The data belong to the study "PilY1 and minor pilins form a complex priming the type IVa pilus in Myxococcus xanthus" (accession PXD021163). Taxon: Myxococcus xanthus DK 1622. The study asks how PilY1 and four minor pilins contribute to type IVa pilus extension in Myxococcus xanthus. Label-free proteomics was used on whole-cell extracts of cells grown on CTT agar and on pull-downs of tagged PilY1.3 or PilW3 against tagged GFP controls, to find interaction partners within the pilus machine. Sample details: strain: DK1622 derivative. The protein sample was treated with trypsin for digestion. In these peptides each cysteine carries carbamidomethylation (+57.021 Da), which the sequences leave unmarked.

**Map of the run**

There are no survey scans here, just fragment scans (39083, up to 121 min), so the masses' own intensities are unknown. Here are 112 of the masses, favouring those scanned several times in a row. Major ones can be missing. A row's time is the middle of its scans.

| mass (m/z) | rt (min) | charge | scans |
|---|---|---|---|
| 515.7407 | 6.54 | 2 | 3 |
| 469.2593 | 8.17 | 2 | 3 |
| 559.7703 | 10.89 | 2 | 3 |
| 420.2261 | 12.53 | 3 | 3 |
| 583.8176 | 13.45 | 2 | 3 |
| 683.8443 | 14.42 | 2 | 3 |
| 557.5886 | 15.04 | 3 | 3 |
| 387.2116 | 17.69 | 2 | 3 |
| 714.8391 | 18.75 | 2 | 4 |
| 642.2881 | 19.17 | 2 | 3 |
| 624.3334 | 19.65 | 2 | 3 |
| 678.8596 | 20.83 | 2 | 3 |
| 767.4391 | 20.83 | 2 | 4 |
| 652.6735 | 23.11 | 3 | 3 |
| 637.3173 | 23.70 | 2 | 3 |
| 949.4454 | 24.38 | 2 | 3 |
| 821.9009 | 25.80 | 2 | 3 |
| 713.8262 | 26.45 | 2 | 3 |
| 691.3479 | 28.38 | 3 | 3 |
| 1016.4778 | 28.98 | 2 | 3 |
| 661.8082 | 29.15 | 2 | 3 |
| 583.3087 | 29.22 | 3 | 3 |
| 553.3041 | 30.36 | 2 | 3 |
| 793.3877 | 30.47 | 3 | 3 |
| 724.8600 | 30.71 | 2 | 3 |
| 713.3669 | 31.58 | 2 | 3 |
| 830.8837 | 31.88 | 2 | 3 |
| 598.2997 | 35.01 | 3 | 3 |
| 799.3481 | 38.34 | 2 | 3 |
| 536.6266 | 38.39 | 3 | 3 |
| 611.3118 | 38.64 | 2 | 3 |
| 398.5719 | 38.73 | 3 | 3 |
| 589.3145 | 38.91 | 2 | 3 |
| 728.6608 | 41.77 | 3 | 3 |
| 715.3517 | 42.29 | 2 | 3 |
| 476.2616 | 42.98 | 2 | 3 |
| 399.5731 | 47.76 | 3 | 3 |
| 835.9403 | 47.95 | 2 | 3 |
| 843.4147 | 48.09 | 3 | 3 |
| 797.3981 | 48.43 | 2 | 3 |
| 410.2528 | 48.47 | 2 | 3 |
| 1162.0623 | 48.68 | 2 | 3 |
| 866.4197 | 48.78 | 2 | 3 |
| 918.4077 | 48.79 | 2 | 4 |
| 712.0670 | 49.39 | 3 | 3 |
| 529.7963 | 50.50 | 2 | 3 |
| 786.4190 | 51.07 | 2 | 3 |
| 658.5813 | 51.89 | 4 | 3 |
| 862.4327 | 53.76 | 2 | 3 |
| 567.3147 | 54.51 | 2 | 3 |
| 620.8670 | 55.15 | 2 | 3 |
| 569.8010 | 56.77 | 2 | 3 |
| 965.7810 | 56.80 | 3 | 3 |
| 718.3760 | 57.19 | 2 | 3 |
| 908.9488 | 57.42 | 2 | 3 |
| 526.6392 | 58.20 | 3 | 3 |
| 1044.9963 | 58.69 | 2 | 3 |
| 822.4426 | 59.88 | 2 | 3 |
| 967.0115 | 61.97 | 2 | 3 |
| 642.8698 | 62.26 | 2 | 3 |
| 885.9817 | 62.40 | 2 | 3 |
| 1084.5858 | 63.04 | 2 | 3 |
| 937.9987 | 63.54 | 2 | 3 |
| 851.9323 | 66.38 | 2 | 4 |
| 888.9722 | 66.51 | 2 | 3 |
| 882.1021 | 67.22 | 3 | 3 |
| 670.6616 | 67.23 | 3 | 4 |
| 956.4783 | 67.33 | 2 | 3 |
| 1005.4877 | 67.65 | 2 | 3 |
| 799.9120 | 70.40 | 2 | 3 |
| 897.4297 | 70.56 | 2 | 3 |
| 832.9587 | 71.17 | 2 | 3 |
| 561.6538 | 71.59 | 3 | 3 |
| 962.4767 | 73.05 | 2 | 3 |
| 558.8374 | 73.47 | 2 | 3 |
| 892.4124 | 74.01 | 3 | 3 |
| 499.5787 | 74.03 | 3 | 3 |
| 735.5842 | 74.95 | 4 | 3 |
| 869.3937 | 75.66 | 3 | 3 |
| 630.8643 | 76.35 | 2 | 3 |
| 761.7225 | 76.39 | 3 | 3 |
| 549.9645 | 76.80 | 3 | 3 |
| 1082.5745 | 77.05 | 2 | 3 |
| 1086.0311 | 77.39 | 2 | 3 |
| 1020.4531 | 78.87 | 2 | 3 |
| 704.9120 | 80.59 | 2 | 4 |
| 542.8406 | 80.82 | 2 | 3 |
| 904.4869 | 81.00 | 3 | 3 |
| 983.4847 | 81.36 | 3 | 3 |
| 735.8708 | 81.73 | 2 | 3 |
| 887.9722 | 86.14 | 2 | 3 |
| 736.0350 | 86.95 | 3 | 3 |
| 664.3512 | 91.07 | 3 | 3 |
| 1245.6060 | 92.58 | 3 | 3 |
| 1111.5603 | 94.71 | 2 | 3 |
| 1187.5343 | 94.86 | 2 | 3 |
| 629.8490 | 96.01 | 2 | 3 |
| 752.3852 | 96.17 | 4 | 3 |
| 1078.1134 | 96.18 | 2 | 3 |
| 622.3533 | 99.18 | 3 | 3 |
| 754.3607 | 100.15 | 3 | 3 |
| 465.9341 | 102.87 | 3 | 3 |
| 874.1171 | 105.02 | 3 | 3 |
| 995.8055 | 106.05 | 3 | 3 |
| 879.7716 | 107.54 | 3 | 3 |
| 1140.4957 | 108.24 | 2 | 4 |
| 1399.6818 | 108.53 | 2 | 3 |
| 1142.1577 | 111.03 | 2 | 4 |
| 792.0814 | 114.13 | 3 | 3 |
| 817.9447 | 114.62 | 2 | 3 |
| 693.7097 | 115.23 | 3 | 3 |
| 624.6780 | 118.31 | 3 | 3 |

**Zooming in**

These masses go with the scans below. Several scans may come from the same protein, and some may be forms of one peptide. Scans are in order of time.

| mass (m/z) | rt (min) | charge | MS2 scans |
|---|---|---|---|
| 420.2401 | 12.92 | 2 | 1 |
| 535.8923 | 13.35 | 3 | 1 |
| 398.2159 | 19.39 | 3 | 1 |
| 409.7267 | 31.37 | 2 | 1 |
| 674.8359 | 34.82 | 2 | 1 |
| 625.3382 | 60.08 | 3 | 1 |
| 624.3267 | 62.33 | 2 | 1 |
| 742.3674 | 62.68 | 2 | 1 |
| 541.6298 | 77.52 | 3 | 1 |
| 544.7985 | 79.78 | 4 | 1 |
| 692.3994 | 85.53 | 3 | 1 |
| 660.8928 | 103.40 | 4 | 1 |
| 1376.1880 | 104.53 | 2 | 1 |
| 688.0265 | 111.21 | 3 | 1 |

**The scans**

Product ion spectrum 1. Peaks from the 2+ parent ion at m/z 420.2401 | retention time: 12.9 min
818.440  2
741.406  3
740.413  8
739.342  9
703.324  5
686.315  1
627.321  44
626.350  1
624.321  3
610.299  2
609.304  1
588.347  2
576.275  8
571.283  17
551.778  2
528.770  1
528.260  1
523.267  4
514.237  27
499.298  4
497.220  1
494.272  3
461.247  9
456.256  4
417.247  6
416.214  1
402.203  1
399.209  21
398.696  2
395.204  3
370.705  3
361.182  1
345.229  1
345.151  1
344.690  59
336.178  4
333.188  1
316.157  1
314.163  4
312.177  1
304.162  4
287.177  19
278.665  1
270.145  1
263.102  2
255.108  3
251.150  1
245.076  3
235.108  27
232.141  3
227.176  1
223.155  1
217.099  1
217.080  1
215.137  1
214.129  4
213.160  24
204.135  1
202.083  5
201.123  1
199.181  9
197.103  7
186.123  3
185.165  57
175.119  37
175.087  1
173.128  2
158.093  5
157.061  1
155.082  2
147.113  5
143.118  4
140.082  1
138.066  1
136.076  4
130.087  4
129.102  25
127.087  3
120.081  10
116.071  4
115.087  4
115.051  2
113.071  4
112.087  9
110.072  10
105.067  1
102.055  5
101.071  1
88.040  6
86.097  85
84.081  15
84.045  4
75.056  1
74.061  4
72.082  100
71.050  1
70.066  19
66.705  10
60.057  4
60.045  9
Peptide: VLIDSHR
Conf.: 99%
Could also be: none found
Annotation: 72.082 = V immonium, 86.097 = L/I immonium, 185.165 = a2, 627.321 = y5, 175.119 = y1, 514.237 = y4, 213.160 = b2, 399.209 = y3, 110.072 = H immonium, 60.045 = S immonium, 112.087 = R-NH3 immonium, 199.181 = internal LI-CO, 740.413 = y6, 88.040 = D immonium, 158.093 = y1-NH3, 314.163 = y5++, 370.705 = y6++, 610.299 = y5-NH3, 609.304 = y5-H2O, 312.177 = y2, 227.176 = internal LI, 333.188 = b6++

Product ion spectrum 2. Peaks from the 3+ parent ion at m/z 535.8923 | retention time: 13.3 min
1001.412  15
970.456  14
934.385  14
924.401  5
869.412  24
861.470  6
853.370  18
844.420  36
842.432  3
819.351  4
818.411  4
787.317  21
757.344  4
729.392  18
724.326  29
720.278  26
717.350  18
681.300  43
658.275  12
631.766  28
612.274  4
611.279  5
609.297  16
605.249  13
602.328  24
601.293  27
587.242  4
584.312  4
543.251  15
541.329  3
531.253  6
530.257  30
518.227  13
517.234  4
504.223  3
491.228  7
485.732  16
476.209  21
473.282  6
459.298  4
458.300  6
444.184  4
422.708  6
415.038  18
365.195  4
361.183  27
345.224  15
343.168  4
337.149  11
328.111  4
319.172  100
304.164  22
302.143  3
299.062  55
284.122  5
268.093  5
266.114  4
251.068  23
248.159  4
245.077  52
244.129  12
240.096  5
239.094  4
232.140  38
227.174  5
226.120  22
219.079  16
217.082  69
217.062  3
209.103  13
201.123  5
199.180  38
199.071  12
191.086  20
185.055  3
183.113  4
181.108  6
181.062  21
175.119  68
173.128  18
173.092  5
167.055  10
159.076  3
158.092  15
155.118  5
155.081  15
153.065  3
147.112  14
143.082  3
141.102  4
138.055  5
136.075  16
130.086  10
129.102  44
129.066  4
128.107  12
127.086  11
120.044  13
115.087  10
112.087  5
Peptide: DEVGRDDVDEDEGR
Conf.: 99%
Could also be: none found
Annotation: 217.082 = a2, 175.119 = y1, 245.077 = b2, 681.300 = y12++, 232.140 = y2, 631.766 = y11++, 361.183 = y3, 720.278 = y6, 787.317 = b7, 476.209 = y4, 158.092 = y1-NH3, 1001.412 = b9, 934.385 = y8, 605.249 = y5, 112.087 = R-NH3 immonium, 343.168 = y3-H2O, 444.184 = internal GRDD, 819.351 = y7, 587.242 = y5-H2O
Probably mixed in: M[+15.9949]AEDGTFER (2+), giving 219.079 = b2, 304.164 = y2, 609.297 = y5, 724.326 = y6, 853.370 = y7, 924.401 = y8

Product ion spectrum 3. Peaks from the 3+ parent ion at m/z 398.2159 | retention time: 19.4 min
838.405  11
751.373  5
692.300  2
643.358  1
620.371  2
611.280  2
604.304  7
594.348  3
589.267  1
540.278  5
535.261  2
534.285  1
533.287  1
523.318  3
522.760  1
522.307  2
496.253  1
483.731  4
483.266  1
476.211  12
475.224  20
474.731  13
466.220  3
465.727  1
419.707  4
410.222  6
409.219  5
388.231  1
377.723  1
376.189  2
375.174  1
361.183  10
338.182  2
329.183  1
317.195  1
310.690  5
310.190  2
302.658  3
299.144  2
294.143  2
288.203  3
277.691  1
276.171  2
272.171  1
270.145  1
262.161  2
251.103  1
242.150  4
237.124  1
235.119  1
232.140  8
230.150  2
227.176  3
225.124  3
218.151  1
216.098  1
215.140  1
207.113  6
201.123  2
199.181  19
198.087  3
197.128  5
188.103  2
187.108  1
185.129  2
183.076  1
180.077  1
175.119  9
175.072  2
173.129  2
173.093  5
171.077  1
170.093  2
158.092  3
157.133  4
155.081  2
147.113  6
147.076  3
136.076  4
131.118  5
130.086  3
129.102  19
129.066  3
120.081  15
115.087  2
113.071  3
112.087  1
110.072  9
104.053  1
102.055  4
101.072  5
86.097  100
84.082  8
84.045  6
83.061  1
Peptide: IIQSFKDEGR
Conf.: 99%
Could also be: none found
Annotation: 86.097 = L/I immonium, 475.224 = y8-NH3++, 199.181 = a2, 120.081 = F immonium, 474.731 = y8-H2O++, 476.211 = y4, 838.405 = y7, 361.183 = y3, 175.119 = y1, 84.082 = K-NH3 immonium, 232.140 = y2, 604.304 = y5, 84.045 = E-H2O immonium, 101.072 = Q immonium, 751.373 = y6, 540.278 = y9++, 419.707 = y7++, 483.731 = y8++, 242.150 = internal IQ, 102.055 = E immonium, 198.087 = internal QS-H2O, 302.658 = y5++, 227.176 = b2, 158.092 = y1-NH3, 376.189 = y6++, 188.103 = internal QS-CO, 294.143 = y5-NH3++, 276.171 = internal FK, 216.098 = internal QS, 112.087 = R-NH3 immonium, 329.183 = internal IQS

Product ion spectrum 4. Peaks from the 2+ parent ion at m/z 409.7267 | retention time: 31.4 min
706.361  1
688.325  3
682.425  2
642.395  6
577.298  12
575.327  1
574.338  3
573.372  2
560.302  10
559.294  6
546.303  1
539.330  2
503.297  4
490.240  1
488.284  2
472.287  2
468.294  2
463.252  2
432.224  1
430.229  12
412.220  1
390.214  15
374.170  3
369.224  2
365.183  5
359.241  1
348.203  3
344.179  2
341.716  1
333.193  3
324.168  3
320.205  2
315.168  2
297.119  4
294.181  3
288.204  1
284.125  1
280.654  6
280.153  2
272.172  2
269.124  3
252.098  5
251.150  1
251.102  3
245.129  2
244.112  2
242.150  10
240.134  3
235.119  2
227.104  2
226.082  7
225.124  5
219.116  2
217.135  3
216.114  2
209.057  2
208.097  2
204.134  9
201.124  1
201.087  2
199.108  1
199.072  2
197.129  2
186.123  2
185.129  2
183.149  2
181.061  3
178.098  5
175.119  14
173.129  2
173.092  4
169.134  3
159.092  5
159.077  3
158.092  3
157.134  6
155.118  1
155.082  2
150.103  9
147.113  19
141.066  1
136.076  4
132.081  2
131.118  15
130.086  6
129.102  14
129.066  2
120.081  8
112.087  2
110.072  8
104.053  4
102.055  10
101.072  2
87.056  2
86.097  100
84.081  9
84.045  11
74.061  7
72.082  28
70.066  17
Peptide: LQFPEGK
Conf.: 90%
Could also be: none found
Annotation: 86.097 = L/I immonium, 147.113 = y1, 70.066 = P immonium, 129.102 = y1-H2O, 577.298 = y5, 430.229 = y4, 84.045 = E-H2O immonium, 102.055 = E immonium, 242.150 = b2, 204.134 = y2, 84.081 = K-NH3 immonium, 120.081 = F immonium, 130.086 = y1-NH3, 225.124 = b2-NH3, 688.325 = y6-NH3, 374.170 = internal FPE, 186.123 = y2-H2O, 101.072 = Q immonium, 315.168 = y3-H2O, 344.179 = y6-H2O++, 412.220 = y4-H2O, 284.125 = internal PEG

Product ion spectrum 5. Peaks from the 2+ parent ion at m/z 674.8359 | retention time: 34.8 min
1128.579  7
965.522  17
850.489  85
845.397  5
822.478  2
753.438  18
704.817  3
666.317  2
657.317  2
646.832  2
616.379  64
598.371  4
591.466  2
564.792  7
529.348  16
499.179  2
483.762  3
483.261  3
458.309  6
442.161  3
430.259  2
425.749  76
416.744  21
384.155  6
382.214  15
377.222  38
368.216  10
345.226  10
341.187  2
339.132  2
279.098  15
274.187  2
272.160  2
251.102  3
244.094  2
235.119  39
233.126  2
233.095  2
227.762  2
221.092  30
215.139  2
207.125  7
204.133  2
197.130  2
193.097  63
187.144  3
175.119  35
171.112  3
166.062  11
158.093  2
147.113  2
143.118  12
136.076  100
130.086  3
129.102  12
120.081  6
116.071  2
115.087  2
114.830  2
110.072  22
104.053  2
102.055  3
Peptide: GYYDPHSAIAVR
Conf.: 99%
Could also be: none found
Annotation: 136.076 = Y immonium, 850.489 = y8, 425.749 = y8++, 616.379 = y6, 193.097 = a2, 235.119 = internal PH, 377.222 = y7++, 175.119 = y1, 221.092 = b2, 110.072 = H immonium, 416.744 = y8-H2O++, 753.438 = y7, 965.522 = y9, 529.348 = y5, 279.098 = internal YD, 143.118 = internal AV-CO, 368.216 = y7-H2O++, 345.226 = y3, 564.792 = y10++, 207.125 = internal PH-CO, 1128.579 = y10, 384.155 = b3, 458.309 = y4, 598.371 = y6-H2O, 442.161 = internal YYD, 483.762 = y9++ isotope, 171.112 = internal AV, 483.261 = y9++, 251.102 = internal YD-CO, 666.317 = precursor-NH3++, 272.160 = internal SAI, 499.179 = b4, 274.187 = y2, 158.093 = y1-NH3

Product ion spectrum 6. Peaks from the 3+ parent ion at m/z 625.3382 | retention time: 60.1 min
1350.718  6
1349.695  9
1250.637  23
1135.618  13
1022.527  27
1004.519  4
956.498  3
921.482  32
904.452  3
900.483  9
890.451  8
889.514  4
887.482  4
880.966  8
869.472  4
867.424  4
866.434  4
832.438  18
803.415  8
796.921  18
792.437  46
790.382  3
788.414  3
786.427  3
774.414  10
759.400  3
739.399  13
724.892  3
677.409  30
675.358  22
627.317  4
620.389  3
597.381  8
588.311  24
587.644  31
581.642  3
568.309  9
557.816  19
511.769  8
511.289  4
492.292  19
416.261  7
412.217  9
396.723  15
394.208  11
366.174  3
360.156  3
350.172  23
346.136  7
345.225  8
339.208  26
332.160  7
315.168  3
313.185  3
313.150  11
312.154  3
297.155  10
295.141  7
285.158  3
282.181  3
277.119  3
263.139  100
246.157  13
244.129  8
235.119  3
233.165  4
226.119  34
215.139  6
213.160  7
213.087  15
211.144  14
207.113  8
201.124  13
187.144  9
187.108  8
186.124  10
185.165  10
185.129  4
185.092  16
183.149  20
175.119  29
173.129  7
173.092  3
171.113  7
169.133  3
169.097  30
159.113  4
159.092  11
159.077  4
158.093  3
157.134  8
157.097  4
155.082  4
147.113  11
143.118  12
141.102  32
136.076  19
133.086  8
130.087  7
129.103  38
Peptide: IPAGSVVDLTEN[+0.9840]GKFVAR
Conf.: 99%
Could also be: none found
Annotation: 792.437 = y7, 226.119 = internal PAG, 921.482 = y8, 587.644 = y17+++, 677.409 = y6, 175.119 = y1, 1022.527 = y9, 339.208 = b4, 1250.637 = y11, 675.358 = y12++, 183.149 = a2, 492.292 = y4, 832.438 = y16++, 796.921 = y15++, 396.723 = y7++, 211.144 = b2, 246.157 = y2, 739.399 = b8, 1135.618 = y10, 313.150 = internal PAGS, 1349.695 = y12, 412.217 = internal PAGSV, 568.309 = y10++, 345.225 = y3, 244.129 = internal GSV, 511.769 = y9++, 880.966 = y17++, 511.289 = internal PAGSVV, 1004.519 = y9-H2O, 620.389 = y5, 282.181 = b3, 904.452 = y8-NH3, 788.414 = y15-NH3++, 724.892 = y13++, 158.093 = y1-NH3, 759.400 = y14-H2O++, 315.168 = internal AGSV

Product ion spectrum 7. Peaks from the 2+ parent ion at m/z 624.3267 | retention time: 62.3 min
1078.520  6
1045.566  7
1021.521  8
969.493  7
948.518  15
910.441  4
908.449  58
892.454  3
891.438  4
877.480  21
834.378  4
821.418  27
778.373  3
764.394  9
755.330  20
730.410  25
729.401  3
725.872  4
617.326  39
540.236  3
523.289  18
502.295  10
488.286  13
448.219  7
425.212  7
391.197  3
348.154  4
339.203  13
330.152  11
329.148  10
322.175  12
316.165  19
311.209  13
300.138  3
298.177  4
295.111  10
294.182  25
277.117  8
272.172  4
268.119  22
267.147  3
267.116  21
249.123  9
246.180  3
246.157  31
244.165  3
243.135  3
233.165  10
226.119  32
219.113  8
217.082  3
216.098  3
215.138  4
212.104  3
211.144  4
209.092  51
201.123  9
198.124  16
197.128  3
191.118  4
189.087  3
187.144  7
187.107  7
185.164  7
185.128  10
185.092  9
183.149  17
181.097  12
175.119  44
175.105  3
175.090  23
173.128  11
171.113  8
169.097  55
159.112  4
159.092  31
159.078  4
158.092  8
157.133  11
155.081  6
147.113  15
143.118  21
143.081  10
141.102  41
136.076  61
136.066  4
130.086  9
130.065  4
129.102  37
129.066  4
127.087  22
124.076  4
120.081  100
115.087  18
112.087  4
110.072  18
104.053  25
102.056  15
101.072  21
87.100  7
Peptide: AMPAFLDGAAGVK
Conf.: 99%
Could also be: none found
Annotation: 120.081 = F immonium, 617.326 = y7, 129.102 = y1-H2O, 730.410 = y8, 104.053 = M immonium, 175.090 = a2, 877.480 = y9, 316.165 = internal PAF, 523.289 = y11++, 147.113 = y1, 948.518 = y10, 502.295 = y6, 130.086 = y1-NH3, 1045.566 = y11, 246.180 = y2, 300.138 = b3

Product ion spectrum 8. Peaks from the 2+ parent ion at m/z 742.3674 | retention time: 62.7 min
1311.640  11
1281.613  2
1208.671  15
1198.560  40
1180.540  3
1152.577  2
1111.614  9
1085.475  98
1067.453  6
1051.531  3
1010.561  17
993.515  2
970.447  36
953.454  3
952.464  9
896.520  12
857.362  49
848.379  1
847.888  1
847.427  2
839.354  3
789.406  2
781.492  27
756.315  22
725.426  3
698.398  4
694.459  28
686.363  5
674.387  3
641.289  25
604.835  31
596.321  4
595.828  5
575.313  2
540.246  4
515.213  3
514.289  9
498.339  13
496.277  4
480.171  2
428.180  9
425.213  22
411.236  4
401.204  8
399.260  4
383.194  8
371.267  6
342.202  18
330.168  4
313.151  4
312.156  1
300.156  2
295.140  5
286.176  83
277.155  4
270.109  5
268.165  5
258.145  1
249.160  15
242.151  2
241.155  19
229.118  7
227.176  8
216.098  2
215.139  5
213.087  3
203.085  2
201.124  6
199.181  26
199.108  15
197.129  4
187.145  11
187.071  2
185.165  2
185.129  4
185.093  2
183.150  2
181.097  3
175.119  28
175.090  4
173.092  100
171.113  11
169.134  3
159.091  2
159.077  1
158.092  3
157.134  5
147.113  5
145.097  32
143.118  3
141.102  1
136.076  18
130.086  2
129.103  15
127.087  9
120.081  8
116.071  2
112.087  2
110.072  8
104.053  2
Peptide: TALIDLTDTDSYR
Conf.: 99%
Could also be: none found
Annotation: 173.092 = b2, 1085.475 = y9, 286.176 = b3, 857.362 = y7, 1198.560 = y10, 970.447 = y8, 145.097 = a2, 175.119 = y1, 199.181 = internal LI-CO, 641.289 = y5, 425.213 = y3, 756.315 = y6, 136.076 = Y immonium, 342.202 = internal LID, 187.145 = internal LT-CO, 1311.640 = y11, 514.289 = b5, 227.176 = internal LI, 229.118 = internal ID, 371.267 = a4, 201.124 = internal ID-CO, 268.165 = b3-H2O, 215.139 = internal LT, 157.134 = internal AL-CO, 496.277 = b5-H2O, 399.260 = b4, 197.129 = internal LT-H2O, 185.129 = internal AL, 540.246 = y4, 330.168 = internal DLT, 158.092 = y1-NH3, 1180.540 = y10-H2O, 839.354 = y7-H2O, 112.087 = R-NH3 immonium, 312.156 = internal DLT-H2O

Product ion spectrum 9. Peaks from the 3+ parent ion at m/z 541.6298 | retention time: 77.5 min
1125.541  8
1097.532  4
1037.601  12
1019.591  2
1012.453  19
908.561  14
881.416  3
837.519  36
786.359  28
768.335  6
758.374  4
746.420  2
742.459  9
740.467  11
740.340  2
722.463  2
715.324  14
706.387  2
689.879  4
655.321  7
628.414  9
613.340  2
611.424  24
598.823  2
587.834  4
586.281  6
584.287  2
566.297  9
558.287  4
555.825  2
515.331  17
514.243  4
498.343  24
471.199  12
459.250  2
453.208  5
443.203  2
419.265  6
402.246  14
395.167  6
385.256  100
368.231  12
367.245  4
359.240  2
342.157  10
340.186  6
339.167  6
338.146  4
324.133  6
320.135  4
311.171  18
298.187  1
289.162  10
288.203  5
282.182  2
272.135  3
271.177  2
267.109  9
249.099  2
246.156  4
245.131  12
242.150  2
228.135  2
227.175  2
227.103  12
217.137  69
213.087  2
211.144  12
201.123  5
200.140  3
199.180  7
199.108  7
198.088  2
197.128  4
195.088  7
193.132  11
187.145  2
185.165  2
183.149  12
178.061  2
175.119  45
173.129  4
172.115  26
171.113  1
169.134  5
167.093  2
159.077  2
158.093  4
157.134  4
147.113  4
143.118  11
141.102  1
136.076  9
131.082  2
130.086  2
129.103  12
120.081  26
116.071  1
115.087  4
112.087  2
Peptide: MLFGHEAPELIPIR
Conf.: 99%
Could also be: none found
Annotation: 385.256 = y3, 217.137 = a2, 175.119 = y1, 837.519 = y7, 786.359 = b7, 120.081 = F immonium, 611.424 = y5, 498.343 = y4, 1012.453 = b9, 715.324 = b6, 908.561 = y8, 368.231 = y3-NH3, 245.131 = b2, 183.149 = internal IP-CO, 211.144 = internal IP, 227.103 = internal PE, 471.199 = internal FGHE, 1037.601 = y9, 193.132 = y3++, 740.467 = y6, 342.157 = internal FGH, 267.109 = internal HE, 1125.541 = b10, 195.088 = internal GH, 199.180 = internal LI-CO, 199.108 = internal PE-CO, 419.265 = y7++, 395.167 = internal GHEA, 586.281 = b5, 324.133 = internal GHE, 340.186 = internal PEL, 288.203 = y2, 558.287 = a5, 338.146 = internal HEA, 587.834 = y10++, 367.245 = y3-H2O, 320.135 = internal HEA-H2O, 158.093 = y1-NH3, 689.879 = y12++, 167.093 = internal GH-CO, 1019.591 = y9-H2O, 227.175 = internal LI, 249.099 = internal HE-H2O, 112.087 = R-NH3 immonium, 271.177 = y2-NH3, 722.463 = y6-H2O, 746.420 = y13++

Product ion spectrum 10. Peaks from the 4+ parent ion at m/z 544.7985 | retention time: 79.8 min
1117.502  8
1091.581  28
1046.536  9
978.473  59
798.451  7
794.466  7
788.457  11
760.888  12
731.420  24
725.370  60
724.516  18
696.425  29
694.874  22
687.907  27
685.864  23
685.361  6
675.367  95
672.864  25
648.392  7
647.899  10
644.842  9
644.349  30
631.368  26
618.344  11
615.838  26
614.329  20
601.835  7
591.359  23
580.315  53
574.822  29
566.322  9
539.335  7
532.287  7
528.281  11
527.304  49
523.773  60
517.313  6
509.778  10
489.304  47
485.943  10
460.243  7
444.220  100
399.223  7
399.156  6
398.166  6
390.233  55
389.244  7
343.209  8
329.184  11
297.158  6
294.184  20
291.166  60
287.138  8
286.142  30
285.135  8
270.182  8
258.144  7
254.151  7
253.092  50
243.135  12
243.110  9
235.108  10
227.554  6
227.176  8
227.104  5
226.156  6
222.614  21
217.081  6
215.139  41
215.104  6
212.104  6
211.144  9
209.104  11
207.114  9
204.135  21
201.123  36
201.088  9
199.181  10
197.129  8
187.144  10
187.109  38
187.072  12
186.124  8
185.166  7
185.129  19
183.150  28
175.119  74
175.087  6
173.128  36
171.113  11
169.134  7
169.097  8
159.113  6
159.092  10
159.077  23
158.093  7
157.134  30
Peptide: HDGLLRPEQIAGTLGEVVSGK
Conf.: 99%
Could also be: none found
Annotation: 675.367 = y7, 291.166 = y3, 523.773 = b9++, 390.233 = y4, 580.315 = b10++, 253.092 = b2, 489.304 = y5, 187.109 = y2-NH3, 644.349 = b12++, 286.142 = internal DGL, 615.838 = b11++, 685.864 = b13-H2O++, 694.874 = b13++, 204.135 = y2, 618.344 = y6, 788.457 = y8, 329.184 = y7-H2O++, 1046.536 = b9, 186.124 = y2-H2O, 399.223 = internal DGLL, 685.361 = y14-H2O++, 212.104 = b4++

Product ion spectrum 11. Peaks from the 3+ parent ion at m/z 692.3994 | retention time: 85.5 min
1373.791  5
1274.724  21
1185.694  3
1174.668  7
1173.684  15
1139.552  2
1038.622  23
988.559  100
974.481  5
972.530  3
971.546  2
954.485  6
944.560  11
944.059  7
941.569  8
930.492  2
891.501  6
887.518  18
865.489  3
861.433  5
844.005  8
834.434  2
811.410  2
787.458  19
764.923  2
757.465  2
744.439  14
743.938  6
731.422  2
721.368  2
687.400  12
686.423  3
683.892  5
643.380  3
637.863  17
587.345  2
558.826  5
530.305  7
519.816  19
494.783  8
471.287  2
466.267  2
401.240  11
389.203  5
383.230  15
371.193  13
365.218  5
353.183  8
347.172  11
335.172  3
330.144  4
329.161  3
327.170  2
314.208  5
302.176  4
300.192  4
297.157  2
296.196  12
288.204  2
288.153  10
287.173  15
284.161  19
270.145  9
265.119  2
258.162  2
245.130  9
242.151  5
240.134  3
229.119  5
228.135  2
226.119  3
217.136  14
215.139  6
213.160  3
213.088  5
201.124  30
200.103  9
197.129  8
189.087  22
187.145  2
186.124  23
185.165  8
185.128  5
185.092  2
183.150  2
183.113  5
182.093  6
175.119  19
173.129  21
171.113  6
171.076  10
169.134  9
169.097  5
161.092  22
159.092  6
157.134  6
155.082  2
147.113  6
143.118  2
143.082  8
Peptide: TSLSLSLVTGKPFTIQNIR
Conf.: 99%
Could also be: none found
Annotation: 988.559 = y8, 201.124 = internal SL, 186.124 = internal GK, 161.092 = a2, 189.087 = b2, 173.129 = internal SL-CO, 1274.724 = y11, 284.161 = b3-H2O, 175.119 = y1, 787.458 = y14++, 887.518 = y16++, 637.863 = y11++, 1173.684 = y10, 287.173 = internal TGK, 217.136 = internal PF-CO, 744.439 = y6, 371.193 = b4-H2O, 296.196 = internal LSL-H2O, 687.400 = y12++, 401.240 = internal SLSL, 944.560 = y17++ isotope, 288.153 = internal SLS, 171.076 = b2-H2O, 270.145 = internal SLS-H2O, 245.130 = internal PF, 844.005 = y15++, 494.783 = y8++, 197.129 = internal TI-H2O, 185.165 = internal LV-CO, 944.059 = y17++, 530.305 = y4, 743.938 = y13++, 215.139 = internal TI, 891.501 = y7, 183.113 = internal SL-H2O, 1373.791 = y12, 314.208 = internal LSL, 389.203 = b4, 558.826 = y9++, 242.151 = internal IQ, 300.192 = internal SLV, 302.176 = b3, 213.160 = internal LV, 187.145 = internal TI-CO, 228.135 = internal NI, 288.204 = y2, 587.345 = y10++

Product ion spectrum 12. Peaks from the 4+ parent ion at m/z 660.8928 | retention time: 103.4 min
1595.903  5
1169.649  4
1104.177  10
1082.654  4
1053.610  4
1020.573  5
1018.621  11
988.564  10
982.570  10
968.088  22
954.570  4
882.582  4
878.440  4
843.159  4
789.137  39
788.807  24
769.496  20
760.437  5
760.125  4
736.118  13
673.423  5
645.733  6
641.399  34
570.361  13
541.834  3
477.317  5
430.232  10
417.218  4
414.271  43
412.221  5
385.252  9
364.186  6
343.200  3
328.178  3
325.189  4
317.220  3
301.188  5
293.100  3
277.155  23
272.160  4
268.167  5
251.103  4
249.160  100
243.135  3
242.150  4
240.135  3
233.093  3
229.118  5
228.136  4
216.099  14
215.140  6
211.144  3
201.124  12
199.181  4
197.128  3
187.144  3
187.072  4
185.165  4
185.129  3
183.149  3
Peptide: LYSAGLTPYRPLLIEALKAGVPGLK
Conf.: 99%
Could also be: none found
Annotation: 249.160 = a2, 414.271 = y4, 789.137 = y23+++ isotope, 641.399 = y7, 788.807 = y23+++, 277.155 = b2, 968.088 = y18++, 769.496 = y8, 216.099 = internal SAG, 570.361 = y6, 736.118 = y21+++, 1018.621 = y19++, 385.252 = y8++, 215.140 = internal LT, 364.186 = b3, 645.733 = y18+++, 268.167 = internal PGL, 477.317 = y10++, 1082.654 = y11, 272.160 = internal GLT, 251.103 = internal YS, 242.150 = internal AGL, 228.136 = internal AGV, 417.218 = b4-H2O, 325.189 = internal AGVP, 882.582 = y9, 843.159 = y24+++, 183.149 = internal PL-CO, 541.834 = y11++, 243.135 = internal IE, 197.128 = internal VP, 343.200 = internal AGLT, 233.093 = internal YS-H2O, 211.144 = internal PL, 317.220 = y3, 185.129 = internal AL, 187.144 = internal LT-CO

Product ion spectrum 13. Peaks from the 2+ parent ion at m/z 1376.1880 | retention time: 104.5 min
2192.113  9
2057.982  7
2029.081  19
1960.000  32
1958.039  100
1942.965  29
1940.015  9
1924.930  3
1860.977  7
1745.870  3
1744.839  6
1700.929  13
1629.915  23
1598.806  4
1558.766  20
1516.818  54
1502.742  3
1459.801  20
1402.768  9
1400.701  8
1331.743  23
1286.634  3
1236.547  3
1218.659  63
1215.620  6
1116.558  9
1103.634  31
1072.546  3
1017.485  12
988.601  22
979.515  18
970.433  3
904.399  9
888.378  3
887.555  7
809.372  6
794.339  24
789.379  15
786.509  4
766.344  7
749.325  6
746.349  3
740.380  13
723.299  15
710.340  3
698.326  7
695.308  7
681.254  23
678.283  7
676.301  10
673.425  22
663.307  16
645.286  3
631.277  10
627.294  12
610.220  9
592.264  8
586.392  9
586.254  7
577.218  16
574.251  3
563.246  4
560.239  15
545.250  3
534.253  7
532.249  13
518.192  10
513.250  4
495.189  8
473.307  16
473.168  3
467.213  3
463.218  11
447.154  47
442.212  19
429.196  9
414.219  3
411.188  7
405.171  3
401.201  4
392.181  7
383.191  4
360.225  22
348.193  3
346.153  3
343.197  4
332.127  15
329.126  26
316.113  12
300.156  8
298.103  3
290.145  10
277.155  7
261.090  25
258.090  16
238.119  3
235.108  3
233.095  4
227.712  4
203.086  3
Peptide: none found
Seems to contain ions of: YTSTGALDPTWGTGGAVVLDLVGDDDR (2+), giving 290.145 = y2, 405.171 = y3, 577.218 = y5, 789.379 = y7, 809.372 = b8, 904.399 = y8, 1017.485 = y9, 1116.558 = y10, 1215.620 = y11, 1400.701 = y14, 1558.766 = y16, 1744.839 = y17, 2057.982 = y20

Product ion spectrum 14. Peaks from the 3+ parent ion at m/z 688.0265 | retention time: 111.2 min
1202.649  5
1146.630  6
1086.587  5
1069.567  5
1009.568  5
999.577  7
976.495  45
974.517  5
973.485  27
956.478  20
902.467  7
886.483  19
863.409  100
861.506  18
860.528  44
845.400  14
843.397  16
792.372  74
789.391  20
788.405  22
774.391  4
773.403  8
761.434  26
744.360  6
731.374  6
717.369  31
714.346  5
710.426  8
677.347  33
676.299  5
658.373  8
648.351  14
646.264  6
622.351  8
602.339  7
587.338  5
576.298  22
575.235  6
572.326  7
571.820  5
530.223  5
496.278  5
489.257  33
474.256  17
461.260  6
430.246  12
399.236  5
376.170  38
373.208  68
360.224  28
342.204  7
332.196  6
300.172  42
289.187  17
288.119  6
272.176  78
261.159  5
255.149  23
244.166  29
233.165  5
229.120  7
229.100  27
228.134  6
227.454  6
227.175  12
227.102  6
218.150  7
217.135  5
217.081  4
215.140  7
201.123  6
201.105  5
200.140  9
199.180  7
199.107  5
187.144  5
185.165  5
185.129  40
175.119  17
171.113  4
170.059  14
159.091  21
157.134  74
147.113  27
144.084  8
Peptide: ALFGDNLELLLADTSEAAAK
Conf.: 99%
Could also be: none found
Annotation: 863.409 = y9, 157.134 = a2, 792.372 = y8, 976.495 = y10, 185.129 = b2, 677.347 = y7, 360.224 = y4, 147.113 = y1, 576.298 = y6, 956.478 = b9-NH3, 289.187 = y3, 843.397 = b8-NH3, 845.400 = y9-H2O, 227.175 = internal LL, 200.140 = y2-H2O, 199.180 = internal LL-CO, 218.150 = y2, 332.196 = b3, 731.374 = b7, 288.119 = internal ADT, 201.123 = y2-NH3, 228.134 = internal NL, 714.346 = b7-NH3, 233.165 = internal LF-CO, 261.159 = internal LF, 1086.587 = b10, 217.081 = internal DT

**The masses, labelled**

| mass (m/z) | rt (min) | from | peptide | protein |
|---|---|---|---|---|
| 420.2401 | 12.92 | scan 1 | VLIDSHR | Putative alanine dehydrogenase (Q1CVK6) |
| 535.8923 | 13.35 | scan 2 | DEVGRDDVDEDEGR | PUA domain-containing protein (Q1D792) |
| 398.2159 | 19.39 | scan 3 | IIQSFKDEGR | PUA domain-containing protein (Q1D792) |
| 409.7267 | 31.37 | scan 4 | LQFPEGK | PUA domain-containing protein (Q1D792) |
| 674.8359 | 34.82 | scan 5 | GYYDPHSAIAVR | PUA domain-containing protein (Q1D792) |
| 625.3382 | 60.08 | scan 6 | IPAGSVVDLTEN[+0.9840]GKFVAR | PUA domain-containing protein (Q1D792) |
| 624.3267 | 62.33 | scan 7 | AMPAFLDGAAGVK | Putative alanine dehydrogenase (Q1CVK6) |
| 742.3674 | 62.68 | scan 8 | TALIDLTDTDSYR | PUA domain-containing protein (Q1D792) |
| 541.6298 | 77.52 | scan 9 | MLFGHEAPELIPIR | PUA domain-containing protein (Q1D792) |
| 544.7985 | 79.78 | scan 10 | HDGLLRPEQIAGTLGEVVSGK | Putative alanine dehydrogenase (Q1CVK6) |
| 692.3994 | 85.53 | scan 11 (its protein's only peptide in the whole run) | TSLSLSLVTGKPFTIQNIR | rtcA (rests on one peptide) |
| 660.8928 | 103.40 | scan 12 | LYSAGLTPYRPLLIEALKAGVPGLK | PUA domain-containing protein (Q1D792) |
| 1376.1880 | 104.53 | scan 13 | no label | - |
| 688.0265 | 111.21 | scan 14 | ALFGDNLELLLADTSEAAAK | Putative alanine dehydrogenase (Q1CVK6) |

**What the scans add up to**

- Scans 1, 7, 10 and 14: 4 peptides of Putative alanine dehydrogenase (MXAN_7463, Q1CVK6). These scans cover residues 55-67, 142-168 and 254-274 of its 322 residues.
- Scans 2, 3, 4, 5, 6, 8, 9 and 12: 8 peptides of PUA domain-containing protein (MXAN_3282, Q1D792). These scans cover residues 39-68, 95-107, 132-156, 162-175, 180-193, 290-299 and 387-393 of its 403 residues.